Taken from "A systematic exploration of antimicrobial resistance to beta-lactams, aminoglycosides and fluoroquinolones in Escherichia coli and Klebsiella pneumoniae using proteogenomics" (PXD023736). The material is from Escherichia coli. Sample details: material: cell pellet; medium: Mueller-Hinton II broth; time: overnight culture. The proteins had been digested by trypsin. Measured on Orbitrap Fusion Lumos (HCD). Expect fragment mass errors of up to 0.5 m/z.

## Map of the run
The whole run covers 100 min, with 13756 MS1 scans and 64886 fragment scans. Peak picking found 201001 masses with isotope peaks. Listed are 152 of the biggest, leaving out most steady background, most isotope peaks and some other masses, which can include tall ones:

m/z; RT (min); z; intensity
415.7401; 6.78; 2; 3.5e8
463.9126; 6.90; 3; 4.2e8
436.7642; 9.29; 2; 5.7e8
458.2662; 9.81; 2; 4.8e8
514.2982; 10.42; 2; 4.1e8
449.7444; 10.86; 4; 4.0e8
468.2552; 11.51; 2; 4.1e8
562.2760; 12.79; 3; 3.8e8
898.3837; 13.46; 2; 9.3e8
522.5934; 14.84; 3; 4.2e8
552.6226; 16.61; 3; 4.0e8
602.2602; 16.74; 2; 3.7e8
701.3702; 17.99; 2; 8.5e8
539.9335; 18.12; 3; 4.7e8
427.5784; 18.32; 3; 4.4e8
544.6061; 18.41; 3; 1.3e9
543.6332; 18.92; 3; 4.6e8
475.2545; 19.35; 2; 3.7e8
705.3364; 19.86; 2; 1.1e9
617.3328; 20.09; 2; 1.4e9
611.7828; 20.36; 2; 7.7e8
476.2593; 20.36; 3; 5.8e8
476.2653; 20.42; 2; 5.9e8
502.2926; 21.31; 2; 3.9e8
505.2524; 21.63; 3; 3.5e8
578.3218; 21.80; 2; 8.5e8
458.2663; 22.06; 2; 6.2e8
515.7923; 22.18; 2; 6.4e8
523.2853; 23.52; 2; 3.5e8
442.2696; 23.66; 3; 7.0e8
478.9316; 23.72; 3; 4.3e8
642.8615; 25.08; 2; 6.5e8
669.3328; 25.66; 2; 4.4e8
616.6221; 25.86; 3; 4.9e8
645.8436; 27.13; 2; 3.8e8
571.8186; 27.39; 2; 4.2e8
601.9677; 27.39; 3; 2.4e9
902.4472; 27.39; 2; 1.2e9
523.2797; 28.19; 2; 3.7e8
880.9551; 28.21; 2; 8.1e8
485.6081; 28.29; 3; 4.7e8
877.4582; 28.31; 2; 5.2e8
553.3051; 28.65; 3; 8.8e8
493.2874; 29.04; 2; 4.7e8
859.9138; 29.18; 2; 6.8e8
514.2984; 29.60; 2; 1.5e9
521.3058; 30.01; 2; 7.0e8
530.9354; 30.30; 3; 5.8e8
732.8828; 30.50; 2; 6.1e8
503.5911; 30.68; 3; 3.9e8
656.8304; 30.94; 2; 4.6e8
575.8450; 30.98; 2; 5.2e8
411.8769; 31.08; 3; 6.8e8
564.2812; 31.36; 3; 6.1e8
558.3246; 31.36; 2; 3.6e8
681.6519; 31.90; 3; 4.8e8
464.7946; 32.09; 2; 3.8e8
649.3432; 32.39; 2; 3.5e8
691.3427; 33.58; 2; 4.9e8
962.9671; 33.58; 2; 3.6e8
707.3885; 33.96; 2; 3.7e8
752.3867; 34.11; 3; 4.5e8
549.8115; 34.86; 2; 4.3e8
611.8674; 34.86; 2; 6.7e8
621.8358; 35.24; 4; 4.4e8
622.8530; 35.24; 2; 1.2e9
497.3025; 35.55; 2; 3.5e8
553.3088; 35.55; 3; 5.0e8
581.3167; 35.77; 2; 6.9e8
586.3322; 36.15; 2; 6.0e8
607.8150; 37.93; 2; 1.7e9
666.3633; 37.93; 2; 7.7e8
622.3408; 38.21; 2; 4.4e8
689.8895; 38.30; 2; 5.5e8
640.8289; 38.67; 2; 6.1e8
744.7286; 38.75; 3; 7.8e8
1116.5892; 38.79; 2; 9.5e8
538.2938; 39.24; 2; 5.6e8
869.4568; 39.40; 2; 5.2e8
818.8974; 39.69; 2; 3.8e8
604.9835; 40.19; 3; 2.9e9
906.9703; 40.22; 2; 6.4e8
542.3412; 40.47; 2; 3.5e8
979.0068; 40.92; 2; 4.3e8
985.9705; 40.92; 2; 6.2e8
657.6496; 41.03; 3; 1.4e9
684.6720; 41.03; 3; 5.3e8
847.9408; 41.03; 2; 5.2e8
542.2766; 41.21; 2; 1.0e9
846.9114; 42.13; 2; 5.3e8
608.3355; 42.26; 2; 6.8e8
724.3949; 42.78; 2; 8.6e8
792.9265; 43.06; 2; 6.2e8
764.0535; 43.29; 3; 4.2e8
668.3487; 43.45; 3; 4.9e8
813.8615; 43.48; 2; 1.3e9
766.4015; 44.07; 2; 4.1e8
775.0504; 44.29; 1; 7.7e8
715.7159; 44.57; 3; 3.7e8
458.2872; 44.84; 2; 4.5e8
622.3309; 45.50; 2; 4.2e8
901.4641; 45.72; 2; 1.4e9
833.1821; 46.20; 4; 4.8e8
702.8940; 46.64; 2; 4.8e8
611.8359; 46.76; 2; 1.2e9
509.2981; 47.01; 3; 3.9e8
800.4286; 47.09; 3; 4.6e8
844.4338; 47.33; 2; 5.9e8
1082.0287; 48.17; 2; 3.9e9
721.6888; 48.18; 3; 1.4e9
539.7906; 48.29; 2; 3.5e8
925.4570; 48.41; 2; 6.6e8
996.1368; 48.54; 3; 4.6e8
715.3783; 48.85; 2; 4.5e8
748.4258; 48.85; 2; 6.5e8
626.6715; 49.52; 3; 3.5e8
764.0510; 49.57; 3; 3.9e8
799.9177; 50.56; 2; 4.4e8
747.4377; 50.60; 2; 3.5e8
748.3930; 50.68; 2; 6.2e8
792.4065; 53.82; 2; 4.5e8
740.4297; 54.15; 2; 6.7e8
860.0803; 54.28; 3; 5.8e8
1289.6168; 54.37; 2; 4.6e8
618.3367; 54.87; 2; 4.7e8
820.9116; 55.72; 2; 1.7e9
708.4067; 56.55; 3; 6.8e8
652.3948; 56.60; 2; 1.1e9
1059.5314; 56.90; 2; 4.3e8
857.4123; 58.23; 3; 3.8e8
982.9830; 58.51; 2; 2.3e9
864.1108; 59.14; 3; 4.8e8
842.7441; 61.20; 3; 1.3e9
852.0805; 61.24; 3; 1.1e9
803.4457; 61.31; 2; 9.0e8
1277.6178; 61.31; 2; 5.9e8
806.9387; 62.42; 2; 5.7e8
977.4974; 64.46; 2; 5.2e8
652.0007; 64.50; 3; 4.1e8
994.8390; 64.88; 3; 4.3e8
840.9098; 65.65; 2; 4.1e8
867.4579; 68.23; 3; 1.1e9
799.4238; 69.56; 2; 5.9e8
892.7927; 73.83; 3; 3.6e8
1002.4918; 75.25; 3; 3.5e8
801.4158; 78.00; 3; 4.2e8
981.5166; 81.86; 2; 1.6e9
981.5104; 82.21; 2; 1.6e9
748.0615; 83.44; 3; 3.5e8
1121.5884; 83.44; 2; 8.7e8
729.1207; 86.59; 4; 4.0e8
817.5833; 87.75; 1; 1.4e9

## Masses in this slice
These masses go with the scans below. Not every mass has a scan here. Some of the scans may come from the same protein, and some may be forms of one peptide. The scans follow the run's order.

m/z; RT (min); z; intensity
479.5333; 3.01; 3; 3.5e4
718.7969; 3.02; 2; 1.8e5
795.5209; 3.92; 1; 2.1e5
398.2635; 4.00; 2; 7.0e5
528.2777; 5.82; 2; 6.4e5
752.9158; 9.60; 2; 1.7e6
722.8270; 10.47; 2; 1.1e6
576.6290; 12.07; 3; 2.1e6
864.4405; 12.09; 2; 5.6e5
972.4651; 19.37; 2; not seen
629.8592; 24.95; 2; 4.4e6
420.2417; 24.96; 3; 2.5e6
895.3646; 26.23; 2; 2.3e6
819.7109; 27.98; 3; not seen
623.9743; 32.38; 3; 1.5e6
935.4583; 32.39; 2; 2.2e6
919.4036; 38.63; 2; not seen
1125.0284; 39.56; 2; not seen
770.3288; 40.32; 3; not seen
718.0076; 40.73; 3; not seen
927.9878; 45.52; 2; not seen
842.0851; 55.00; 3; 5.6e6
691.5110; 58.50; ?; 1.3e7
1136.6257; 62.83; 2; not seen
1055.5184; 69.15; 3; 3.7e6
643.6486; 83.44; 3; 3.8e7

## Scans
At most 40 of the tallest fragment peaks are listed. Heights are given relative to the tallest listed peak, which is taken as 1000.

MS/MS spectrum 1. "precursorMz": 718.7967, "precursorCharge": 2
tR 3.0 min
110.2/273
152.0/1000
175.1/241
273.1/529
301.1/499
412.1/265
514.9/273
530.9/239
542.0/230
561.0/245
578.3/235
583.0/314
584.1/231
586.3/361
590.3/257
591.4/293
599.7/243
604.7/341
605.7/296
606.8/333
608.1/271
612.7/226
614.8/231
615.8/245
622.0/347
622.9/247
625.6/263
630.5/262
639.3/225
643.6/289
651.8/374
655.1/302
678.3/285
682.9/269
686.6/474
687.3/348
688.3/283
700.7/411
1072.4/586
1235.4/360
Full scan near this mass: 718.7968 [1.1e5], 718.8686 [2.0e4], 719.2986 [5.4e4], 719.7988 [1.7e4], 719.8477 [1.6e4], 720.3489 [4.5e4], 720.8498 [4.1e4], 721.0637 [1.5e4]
Peak assignments: 175.1 (y1), 273.1 (a2), 301.1 (b2), 412.1 (b3-H2O), 687.3 (b5)
Top candidate: HYEEQNENAM(ox)R (confidence 90%)

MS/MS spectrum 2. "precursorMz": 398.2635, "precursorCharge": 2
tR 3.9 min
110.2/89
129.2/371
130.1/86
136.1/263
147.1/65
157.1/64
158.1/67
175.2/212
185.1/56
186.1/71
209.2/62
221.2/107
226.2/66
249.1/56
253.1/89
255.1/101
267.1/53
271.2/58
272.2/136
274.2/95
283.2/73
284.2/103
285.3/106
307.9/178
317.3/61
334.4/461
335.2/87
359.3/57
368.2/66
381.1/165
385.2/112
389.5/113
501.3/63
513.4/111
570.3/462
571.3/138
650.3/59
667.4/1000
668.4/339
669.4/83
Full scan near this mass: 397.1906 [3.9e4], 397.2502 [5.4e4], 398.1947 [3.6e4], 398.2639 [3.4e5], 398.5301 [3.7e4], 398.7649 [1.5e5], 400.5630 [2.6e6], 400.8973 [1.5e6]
Peak assignments: 157.1 (y1-H2O), 158.1 (y1-NH3), 175.2 (y1), 209.2 (b2-NH3), 226.2 (b2), 255.1 (a3 or y2-NH3), 272.2 (y2), 283.2 (b3), 334.4 (y6^2), 368.2 (y3-NH3), 385.2 (y3), 389.5 (precursor-H2O^2), 513.4 (y4), 570.3 (y5), 571.3 (y5+i), 650.3 (y6-NH3), 667.4 (y6), 668.4 (y6+i)
Top candidate: KPGKLPR (confidence 99%)

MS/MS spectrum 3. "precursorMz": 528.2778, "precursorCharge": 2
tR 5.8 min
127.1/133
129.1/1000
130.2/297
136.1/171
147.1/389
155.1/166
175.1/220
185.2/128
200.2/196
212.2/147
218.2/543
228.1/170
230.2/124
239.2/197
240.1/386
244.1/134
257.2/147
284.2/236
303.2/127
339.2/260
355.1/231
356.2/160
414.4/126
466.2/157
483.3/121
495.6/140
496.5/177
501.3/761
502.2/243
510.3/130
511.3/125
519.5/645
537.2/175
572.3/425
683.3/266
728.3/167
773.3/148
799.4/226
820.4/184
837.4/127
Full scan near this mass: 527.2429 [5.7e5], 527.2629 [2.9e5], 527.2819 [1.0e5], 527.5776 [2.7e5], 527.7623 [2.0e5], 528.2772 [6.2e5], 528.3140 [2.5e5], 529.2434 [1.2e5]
Peak assignments: 129.1 (y1-H2O), 147.1 (y1), 200.2 (y2-H2O), 218.2 (y2), 239.2 (b2-H2O), 240.1 (b2-NH3), 257.2 (b2), 339.2 (b3-NH3), 466.2 (b4-H2O), 501.3 (y5), 502.2 (y5+i), 519.5 (precursor-H2O^2), 537.2 (b5-H2O), 572.3 (y6), 683.3 (y7-NH3), 799.4 (y8), 820.4 (b8-H2O)
Top candidate: QQVQAPGEAK (confidence 99%)

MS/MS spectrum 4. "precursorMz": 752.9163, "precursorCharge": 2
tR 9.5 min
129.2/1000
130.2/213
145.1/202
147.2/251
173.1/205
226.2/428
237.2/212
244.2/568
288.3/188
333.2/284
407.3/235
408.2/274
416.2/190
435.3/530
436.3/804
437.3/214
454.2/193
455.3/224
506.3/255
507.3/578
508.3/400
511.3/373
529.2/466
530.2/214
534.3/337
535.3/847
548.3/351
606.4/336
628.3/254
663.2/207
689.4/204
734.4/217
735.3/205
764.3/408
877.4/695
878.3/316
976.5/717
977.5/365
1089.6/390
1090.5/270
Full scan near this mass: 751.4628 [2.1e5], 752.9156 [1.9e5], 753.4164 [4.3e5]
Peak assignments: 145.1 (a2), 147.2 (y1), 173.1 (b2), 333.2 (y3), 416.2 (b4), 511.3 (b5-H2O), 529.2 (b5), 548.3 (y5), 628.3 (b6), 663.2 (y6), 764.3 (y7), 877.4 (y8), 878.3 (y8+i), 976.5 (y9), 977.5 (y9+i), 1089.6 (y10), 1090.5 (y10+i)
Top candidate: TADKLVLTDSKGEK (confidence 99%)

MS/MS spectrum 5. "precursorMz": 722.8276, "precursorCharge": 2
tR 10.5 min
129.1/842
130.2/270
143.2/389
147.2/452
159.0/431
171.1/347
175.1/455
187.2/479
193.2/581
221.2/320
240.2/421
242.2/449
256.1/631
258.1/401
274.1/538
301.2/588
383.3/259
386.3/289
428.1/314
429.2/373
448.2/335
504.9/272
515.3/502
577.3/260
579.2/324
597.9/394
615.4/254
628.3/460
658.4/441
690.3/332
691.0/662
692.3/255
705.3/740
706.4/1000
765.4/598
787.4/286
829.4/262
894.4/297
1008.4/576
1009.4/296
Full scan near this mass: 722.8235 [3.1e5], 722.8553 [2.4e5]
Peak assignments: 159.0 (a2), 175.1 (y1), 187.2 (b2), 256.1 (b3-H2O), 274.1 (b3), 577.3 (y9-H2O^2), 579.2 (y4), 829.4 (y6)
Top candidate: DASVNEHIEQM(ox)R (confidence 99%)

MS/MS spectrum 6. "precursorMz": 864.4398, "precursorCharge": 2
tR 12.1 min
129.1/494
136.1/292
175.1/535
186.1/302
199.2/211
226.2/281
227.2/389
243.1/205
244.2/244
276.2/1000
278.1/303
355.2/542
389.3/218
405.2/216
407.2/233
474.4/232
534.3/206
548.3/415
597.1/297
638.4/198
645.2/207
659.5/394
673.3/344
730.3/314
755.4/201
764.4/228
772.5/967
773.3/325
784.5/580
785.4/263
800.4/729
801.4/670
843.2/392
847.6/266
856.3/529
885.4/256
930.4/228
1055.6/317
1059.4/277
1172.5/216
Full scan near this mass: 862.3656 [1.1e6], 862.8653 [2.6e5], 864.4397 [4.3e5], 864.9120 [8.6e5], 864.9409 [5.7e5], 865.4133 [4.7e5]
Peak assignments: 129.1 (y1-H2O), 278.1 (b2), 389.3 (y3), 407.2 (b3), 597.1 (y11^2), 645.2 (a5), 673.3 (b5), 730.3 (b6), 784.5 (y7), 785.4 (y7+i), 843.2 (b7), 856.3 (precursor-NH3^2), 885.4 (y8), 1055.6 (y10)
Top candidate: YNEEHGITPQGLNKK (confidence 99%)

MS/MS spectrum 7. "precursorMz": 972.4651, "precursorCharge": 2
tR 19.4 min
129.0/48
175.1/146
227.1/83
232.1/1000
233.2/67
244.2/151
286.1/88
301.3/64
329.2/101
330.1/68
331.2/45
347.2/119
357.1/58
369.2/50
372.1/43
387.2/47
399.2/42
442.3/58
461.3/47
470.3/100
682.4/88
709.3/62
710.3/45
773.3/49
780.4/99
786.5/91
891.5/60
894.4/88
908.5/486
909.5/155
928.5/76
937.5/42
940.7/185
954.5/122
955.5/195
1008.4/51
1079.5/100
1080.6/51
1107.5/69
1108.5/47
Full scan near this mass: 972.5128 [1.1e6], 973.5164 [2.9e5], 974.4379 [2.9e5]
Peak assignments: 129.0 (y1-H2O), 227.1 (b2-NH3 or y2-NH3), 244.2 (y2 or b2), 331.2 (y3), 461.3 (y4-NH3), 682.4 (b6), 894.4 (b8), 1008.4 (b9), 1079.5 (a10), 1107.5 (b10), 1108.5 (b10+i)
Top candidate: SRPIVEPDNVPM(ox)DM(ox)SPK (confidence 90%)

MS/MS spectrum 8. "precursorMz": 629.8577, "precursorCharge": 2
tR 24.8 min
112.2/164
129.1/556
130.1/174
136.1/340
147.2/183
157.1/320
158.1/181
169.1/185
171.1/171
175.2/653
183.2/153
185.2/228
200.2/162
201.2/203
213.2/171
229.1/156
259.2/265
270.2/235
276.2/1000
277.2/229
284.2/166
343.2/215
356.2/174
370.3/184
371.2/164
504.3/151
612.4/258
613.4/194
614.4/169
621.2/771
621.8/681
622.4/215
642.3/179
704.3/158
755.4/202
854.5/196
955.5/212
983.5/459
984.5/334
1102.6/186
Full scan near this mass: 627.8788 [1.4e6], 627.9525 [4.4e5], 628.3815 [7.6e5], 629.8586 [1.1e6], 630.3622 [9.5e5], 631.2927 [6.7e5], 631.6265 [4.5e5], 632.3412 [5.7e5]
Peak assignments: 129.1 (a1), 157.1 (y1-H2O), 175.2 (y1), 259.2 (y2-NH3), 276.2 (y2), 343.2 (b3), 504.3 (y4), 621.2 (precursor-H2O^2), 621.8 (precursor-NH3^2), 642.3 (b6), 704.3 (y6), 755.4 (b7), 854.5 (b8), 955.5 (a9), 983.5 (b9), 984.5 (b9+i), 1102.6 (y10)
Top candidate: RGEVISIVETR (confidence 99%)

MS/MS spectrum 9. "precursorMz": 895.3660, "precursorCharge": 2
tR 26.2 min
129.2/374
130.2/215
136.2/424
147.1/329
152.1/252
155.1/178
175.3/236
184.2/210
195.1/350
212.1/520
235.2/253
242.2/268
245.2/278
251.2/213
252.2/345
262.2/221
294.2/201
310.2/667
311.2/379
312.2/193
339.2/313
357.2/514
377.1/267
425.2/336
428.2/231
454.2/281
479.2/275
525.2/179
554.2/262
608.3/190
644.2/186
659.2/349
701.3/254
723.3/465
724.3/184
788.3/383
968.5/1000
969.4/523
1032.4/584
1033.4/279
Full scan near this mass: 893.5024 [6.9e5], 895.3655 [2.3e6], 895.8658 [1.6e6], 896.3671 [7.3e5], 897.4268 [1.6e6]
Peak assignments: 136.2 (immonium Y), 147.1 (y1), 184.2 (a2), 195.1 (b2-NH3), 212.1 (b2), 251.2 (b3-H2O), 252.2 (b3-NH3), 310.2 (y2), 339.2 (b4-NH3), 425.2 (y3), 454.2 (b5-NH3), 525.2 (b6-NH3), 554.2 (y4), 701.3 (y5), 788.3 (y6), 1032.4 (y8), 1033.4 (y8+i)
Top candidate: NPGSDASEPM(ox)SFEDYK (confidence 99%)

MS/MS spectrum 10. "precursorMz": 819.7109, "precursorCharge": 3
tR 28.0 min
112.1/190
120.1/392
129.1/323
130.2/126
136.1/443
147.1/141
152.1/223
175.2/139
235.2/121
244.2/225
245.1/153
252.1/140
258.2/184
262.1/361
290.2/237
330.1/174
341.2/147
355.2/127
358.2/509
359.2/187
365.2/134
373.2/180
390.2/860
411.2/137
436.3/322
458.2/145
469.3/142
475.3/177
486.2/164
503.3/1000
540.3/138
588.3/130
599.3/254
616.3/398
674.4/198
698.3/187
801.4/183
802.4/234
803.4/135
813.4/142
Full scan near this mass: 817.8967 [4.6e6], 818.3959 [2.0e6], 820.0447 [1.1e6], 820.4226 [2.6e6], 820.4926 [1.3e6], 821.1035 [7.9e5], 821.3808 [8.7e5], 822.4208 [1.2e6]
Peak assignments: 120.1 (immonium F), 129.1 (y1-H2O), 147.1 (y1), 262.1 (a3), 290.2 (b3), 540.3 (b5), 616.3 (y16^3), 698.3 (b7), 813.4 (b8)
Top candidate: AAFLHASDIM(ox)PHTEC(cam)VAGEEQK (confidence 60%)

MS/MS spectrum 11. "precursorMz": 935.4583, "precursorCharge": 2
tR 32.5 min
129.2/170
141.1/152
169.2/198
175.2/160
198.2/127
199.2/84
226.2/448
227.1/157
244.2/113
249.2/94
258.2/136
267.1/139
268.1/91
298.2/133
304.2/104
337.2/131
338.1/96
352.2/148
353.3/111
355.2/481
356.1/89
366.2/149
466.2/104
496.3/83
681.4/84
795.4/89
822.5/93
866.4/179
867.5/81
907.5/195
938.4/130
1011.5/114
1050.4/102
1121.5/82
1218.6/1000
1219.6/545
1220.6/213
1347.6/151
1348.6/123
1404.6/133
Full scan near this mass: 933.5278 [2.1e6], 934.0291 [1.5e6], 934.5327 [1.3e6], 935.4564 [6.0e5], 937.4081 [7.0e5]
Peak assignments: 141.1 (a2), 169.2 (b2), 175.2 (y1), 298.2 (b3), 466.2 (y4), 681.4 (y6), 795.4 (y7), 866.4 (y8), 867.5 (y8+i), 1050.4 (y10), 1121.5 (y11), 1218.6 (y12), 1219.6 (y12+i), 1347.6 (y13), 1348.6 (y13+i), 1404.6 (b14)
Top candidate: APEPQEPALAANSQSFGR (confidence 99%)

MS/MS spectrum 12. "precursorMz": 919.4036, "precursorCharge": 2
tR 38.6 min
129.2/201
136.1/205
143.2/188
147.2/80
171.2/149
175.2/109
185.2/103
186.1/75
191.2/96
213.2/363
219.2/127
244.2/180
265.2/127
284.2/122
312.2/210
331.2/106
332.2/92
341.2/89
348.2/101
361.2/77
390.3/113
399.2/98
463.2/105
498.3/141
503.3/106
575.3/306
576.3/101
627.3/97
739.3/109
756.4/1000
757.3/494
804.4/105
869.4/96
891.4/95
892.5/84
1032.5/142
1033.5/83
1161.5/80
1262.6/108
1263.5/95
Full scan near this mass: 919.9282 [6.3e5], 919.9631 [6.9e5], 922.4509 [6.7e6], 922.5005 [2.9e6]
Peak assignments: 136.1 (immonium Y), 175.2 (y1), 191.2 (a2), 219.2 (b2), 348.2 (b3), 361.2 (y3), 463.2 (b4), 498.3 (y4), 576.3 (b5), 627.3 (y5), 739.3 (y6-NH3 or b12^2), 756.4 (y6), 757.3 (y6+i), 869.4 (y7), 1032.5 (y8), 1033.5 (y8+i), 1161.5 (y9), 1262.6 (y10), 1263.5 (y10+i)
Top candidate: M(ox)AEDLTEYLEEHGER (confidence 99%)

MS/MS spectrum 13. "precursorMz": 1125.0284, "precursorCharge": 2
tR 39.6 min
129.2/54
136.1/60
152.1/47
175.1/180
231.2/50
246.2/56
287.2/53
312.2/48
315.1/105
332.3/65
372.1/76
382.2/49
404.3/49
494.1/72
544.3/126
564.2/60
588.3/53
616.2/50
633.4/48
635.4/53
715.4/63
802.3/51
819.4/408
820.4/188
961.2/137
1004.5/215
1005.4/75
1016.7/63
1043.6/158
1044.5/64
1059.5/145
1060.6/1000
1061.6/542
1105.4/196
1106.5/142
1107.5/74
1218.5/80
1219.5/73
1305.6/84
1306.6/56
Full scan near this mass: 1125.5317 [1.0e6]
Peak assignments: 175.1 (y1), 246.2 (y2), 312.2 (b3-NH3), 404.3 (y4), 544.3 (y11-H2O^2), 564.2 (y5), 635.4 (y6), 802.3 (y8-NH3), 819.4 (y8), 820.4 (y8+i), 961.2 (y19^2), 1004.5 (y10), 1005.4 (y10+i), 1059.5 (y21-H2O^2), 1105.4 (y11), 1106.5 (y11+i), 1218.5 (y12), 1219.5 (y12+i), 1305.6 (y13), 1306.6 (y13+i)
Top candidate: ISQPGC(cam)GPFSLTGQPSAC(cam)GTAR (confidence 99%)

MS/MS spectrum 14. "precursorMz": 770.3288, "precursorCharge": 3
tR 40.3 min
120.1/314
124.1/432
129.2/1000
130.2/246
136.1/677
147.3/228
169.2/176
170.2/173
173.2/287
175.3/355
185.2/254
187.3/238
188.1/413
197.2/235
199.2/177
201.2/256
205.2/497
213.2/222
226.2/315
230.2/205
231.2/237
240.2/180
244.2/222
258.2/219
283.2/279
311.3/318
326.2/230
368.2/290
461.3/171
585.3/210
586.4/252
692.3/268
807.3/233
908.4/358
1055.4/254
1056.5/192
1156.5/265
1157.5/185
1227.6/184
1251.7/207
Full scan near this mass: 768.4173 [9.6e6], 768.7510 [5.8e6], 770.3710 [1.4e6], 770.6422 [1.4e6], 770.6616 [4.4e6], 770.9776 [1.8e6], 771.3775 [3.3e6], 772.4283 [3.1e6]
Peak assignments: 120.1 (immonium F), 136.1 (immonium Y), 175.3 (y1), 205.2 (b2), 231.2 (y4^2), 368.2 (b3), 461.3 (y4), 692.3 (y6), 807.3 (y7), 908.4 (y8), 1055.4 (y9), 1056.5 (y9+i), 1156.5 (y10), 1157.5 (y10+i), 1227.6 (y11)
Top candidate: GM(ox)YFYM(ox)ADAATFTDC(cam)ATGKR (confidence 99%)

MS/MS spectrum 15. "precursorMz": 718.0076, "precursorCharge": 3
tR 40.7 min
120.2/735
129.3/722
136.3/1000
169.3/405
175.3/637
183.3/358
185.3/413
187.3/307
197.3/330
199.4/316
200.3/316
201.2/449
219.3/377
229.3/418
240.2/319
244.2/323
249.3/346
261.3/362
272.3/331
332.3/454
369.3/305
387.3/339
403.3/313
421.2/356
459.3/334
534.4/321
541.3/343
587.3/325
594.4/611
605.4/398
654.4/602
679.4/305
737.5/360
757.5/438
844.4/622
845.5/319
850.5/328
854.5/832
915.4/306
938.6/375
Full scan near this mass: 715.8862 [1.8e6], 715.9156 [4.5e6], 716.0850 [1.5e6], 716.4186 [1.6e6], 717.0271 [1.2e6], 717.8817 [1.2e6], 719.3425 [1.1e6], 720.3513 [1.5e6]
Peak assignments: 120.2 (immonium F), 136.3 (immonium Y), 175.3 (y1), 249.3 (a2), 594.4 (y5), 757.5 (y6), 844.4 (y7), 845.5 (y7+i), 915.4 (y8), 938.6 (y17^2)
Top candidate: YLGAREEPSSFASYGTW(kyn)AR (confidence 35%)

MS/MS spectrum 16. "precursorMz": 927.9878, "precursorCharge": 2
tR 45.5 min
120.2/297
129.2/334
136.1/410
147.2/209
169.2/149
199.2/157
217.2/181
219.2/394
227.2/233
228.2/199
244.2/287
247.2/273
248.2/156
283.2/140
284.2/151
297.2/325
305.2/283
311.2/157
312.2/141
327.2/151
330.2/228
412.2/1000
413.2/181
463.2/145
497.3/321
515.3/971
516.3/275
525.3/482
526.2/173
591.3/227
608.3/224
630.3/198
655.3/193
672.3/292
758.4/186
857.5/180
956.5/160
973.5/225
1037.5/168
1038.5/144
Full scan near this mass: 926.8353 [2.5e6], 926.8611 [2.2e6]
Peak assignments: 129.2 (y1-H2O), 147.2 (y1), 169.2 (b2), 248.2 (y2), 297.2 (b3), 305.2 (y3), 412.2 (b4), 413.2 (b4+i), 497.3 (a5), 515.3 (y5), 516.3 (y5+i), 525.3 (b5), 526.2 (b5+i), 630.3 (y6), 655.3 (b6-NH3), 672.3 (b6), 758.4 (y7), 857.5 (y8), 956.5 (y9)
Top candidate: (pyro)-QGQDLM(ox)VQVVKDPLGTK (confidence 99%)

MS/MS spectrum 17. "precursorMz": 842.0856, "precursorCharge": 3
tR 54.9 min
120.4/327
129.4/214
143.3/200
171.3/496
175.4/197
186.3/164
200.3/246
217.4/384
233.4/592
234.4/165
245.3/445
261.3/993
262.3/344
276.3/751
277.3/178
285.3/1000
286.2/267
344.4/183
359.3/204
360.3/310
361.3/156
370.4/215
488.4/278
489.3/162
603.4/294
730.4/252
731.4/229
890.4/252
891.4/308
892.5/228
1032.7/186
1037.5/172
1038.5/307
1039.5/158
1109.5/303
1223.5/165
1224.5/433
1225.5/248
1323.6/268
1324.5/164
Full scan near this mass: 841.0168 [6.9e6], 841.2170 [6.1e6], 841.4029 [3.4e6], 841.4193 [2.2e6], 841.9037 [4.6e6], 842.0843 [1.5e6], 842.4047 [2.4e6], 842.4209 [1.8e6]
Peak assignments: 120.4 (immonium F), 143.3 (b3^2 or a2), 171.3 (b2), 285.3 (b3), 1223.5 (y11-H2O), 1224.5 (y11-NH3), 1225.5 (y11-NH3+i)
Top candidate: VANLPFVGSDVLASAAC(cam)M(ox)DKDVTK (confidence 60%)

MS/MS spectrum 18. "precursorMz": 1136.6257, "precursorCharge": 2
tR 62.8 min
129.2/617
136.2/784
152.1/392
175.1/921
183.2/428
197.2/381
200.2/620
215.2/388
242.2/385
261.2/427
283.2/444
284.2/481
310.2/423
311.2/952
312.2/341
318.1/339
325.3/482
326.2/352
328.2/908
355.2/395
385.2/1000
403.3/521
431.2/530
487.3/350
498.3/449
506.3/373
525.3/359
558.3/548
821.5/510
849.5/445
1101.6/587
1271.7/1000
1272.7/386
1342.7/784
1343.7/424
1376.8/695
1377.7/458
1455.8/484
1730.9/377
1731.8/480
Peak assignments: 175.1 (y1), 200.2 (b2), 310.2 (b3-H2O), 328.2 (b3), 385.2 (y3), 498.3 (y4), 525.3 (b5-NH3), 821.5 (y7), 1376.8 (y12), 1377.7 (y12+i), 1730.9 (y16), 1731.8 (y16+i)
Top candidate: QAQLTPGEAPVC(cam)AQPLLIPLR (confidence 90%)

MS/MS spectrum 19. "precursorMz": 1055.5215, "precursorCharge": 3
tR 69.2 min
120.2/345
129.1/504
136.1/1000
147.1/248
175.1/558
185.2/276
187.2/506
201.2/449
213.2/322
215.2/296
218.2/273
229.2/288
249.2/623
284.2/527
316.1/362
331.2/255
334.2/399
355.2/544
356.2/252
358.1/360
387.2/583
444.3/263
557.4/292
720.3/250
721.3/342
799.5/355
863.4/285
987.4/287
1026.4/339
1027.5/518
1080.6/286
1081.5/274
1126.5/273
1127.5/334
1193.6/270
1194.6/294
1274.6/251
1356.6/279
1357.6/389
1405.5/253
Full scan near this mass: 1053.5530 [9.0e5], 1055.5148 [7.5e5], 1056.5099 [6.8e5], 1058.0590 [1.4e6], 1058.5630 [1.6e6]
Peak assignments: none made
Top candidate: unknown

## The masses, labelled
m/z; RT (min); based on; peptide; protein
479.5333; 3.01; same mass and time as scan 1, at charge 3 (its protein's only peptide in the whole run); HYEEQNENAM(ox)R; pdeK (rests on one peptide)
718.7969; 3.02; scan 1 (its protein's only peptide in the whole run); HYEEQNENAM(ox)R; pdeK (rests on one peptide)
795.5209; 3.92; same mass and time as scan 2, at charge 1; KPGKLPR; apt
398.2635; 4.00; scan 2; KPGKLPR; apt
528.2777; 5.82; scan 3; QQVQAPGEAK; napA
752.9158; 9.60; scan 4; TADKLVLTDSKGEK; nlpE
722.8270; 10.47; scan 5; DASVNEHIEQM(ox)R; uvrB
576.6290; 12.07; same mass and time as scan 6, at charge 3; YNEEHGITPQGLNKK; uvrB
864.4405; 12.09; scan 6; YNEEHGITPQGLNKK; uvrB
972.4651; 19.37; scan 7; SRPIVEPDNVPM(ox)DM(ox)SPK; uvrB
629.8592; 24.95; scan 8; RGEVISIVETR; napA
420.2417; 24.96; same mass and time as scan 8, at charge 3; RGEVISIVETR; napA
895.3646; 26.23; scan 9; NPGSDASEPM(ox)SFEDYK; napA
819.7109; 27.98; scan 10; AAFLHASDIM(ox)PHTEC(cam)VAGEEQK (uncertain); rng, if the peptide is right
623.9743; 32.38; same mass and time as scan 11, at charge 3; APEPQEPALAANSQSFGR; mutL
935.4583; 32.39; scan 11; APEPQEPALAANSQSFGR; mutL
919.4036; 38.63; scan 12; M(ox)AEDLTEYLEEHGER; uvrB
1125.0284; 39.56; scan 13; ISQPGC(cam)GPFSLTGQPSAC(cam)GTAR; napA
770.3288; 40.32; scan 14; GM(ox)YFYM(ox)ADAATFTDC(cam)ATGKR; nlpE
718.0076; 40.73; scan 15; YLGAREEPSSFASYGTW(kyn)AR (only a guess); nlpE, if the peptide is right
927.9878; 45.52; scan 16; (pyro)-QGQDLM(ox)VQVVKDPLGTK; rng
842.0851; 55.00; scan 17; VANLPFVGSDVLASAAC(cam)M(ox)DKDVTK (uncertain); ddlA, if the peptide is right
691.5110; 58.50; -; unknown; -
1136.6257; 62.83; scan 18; QAQLTPGEAPVC(cam)AQPLLIPLR; mutL
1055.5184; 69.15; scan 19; unknown; -
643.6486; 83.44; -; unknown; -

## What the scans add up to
- Scans 3, 8, 9 and 13: 4 peptides of Periplasmic nitrate reductase (napA, Q8XE47). These scans cover residues 315-330, 397-418, 547-556 and 770-780 of its 828 residues.
- Scans 4 and 14: 2 peptides of Lipoprotein NlpE (nlpE, P40710). These scans cover residues 94-107 and 151-170 of its 236 residues. Scan 15 may belong here too.
- Scans 5, 6, 7 and 12: 4 peptides of UvrABC system protein B (uvrB, P0A8F9). These scans cover residues 112-123, 458-472, 578-592 and 614-630 of its 673 residues.
- Scans 11 and 18: 2 peptides of DNA mismatch repair protein MutL (mutL, P23367). These scans cover residues 420-437 and 469-489 of its 615 residues.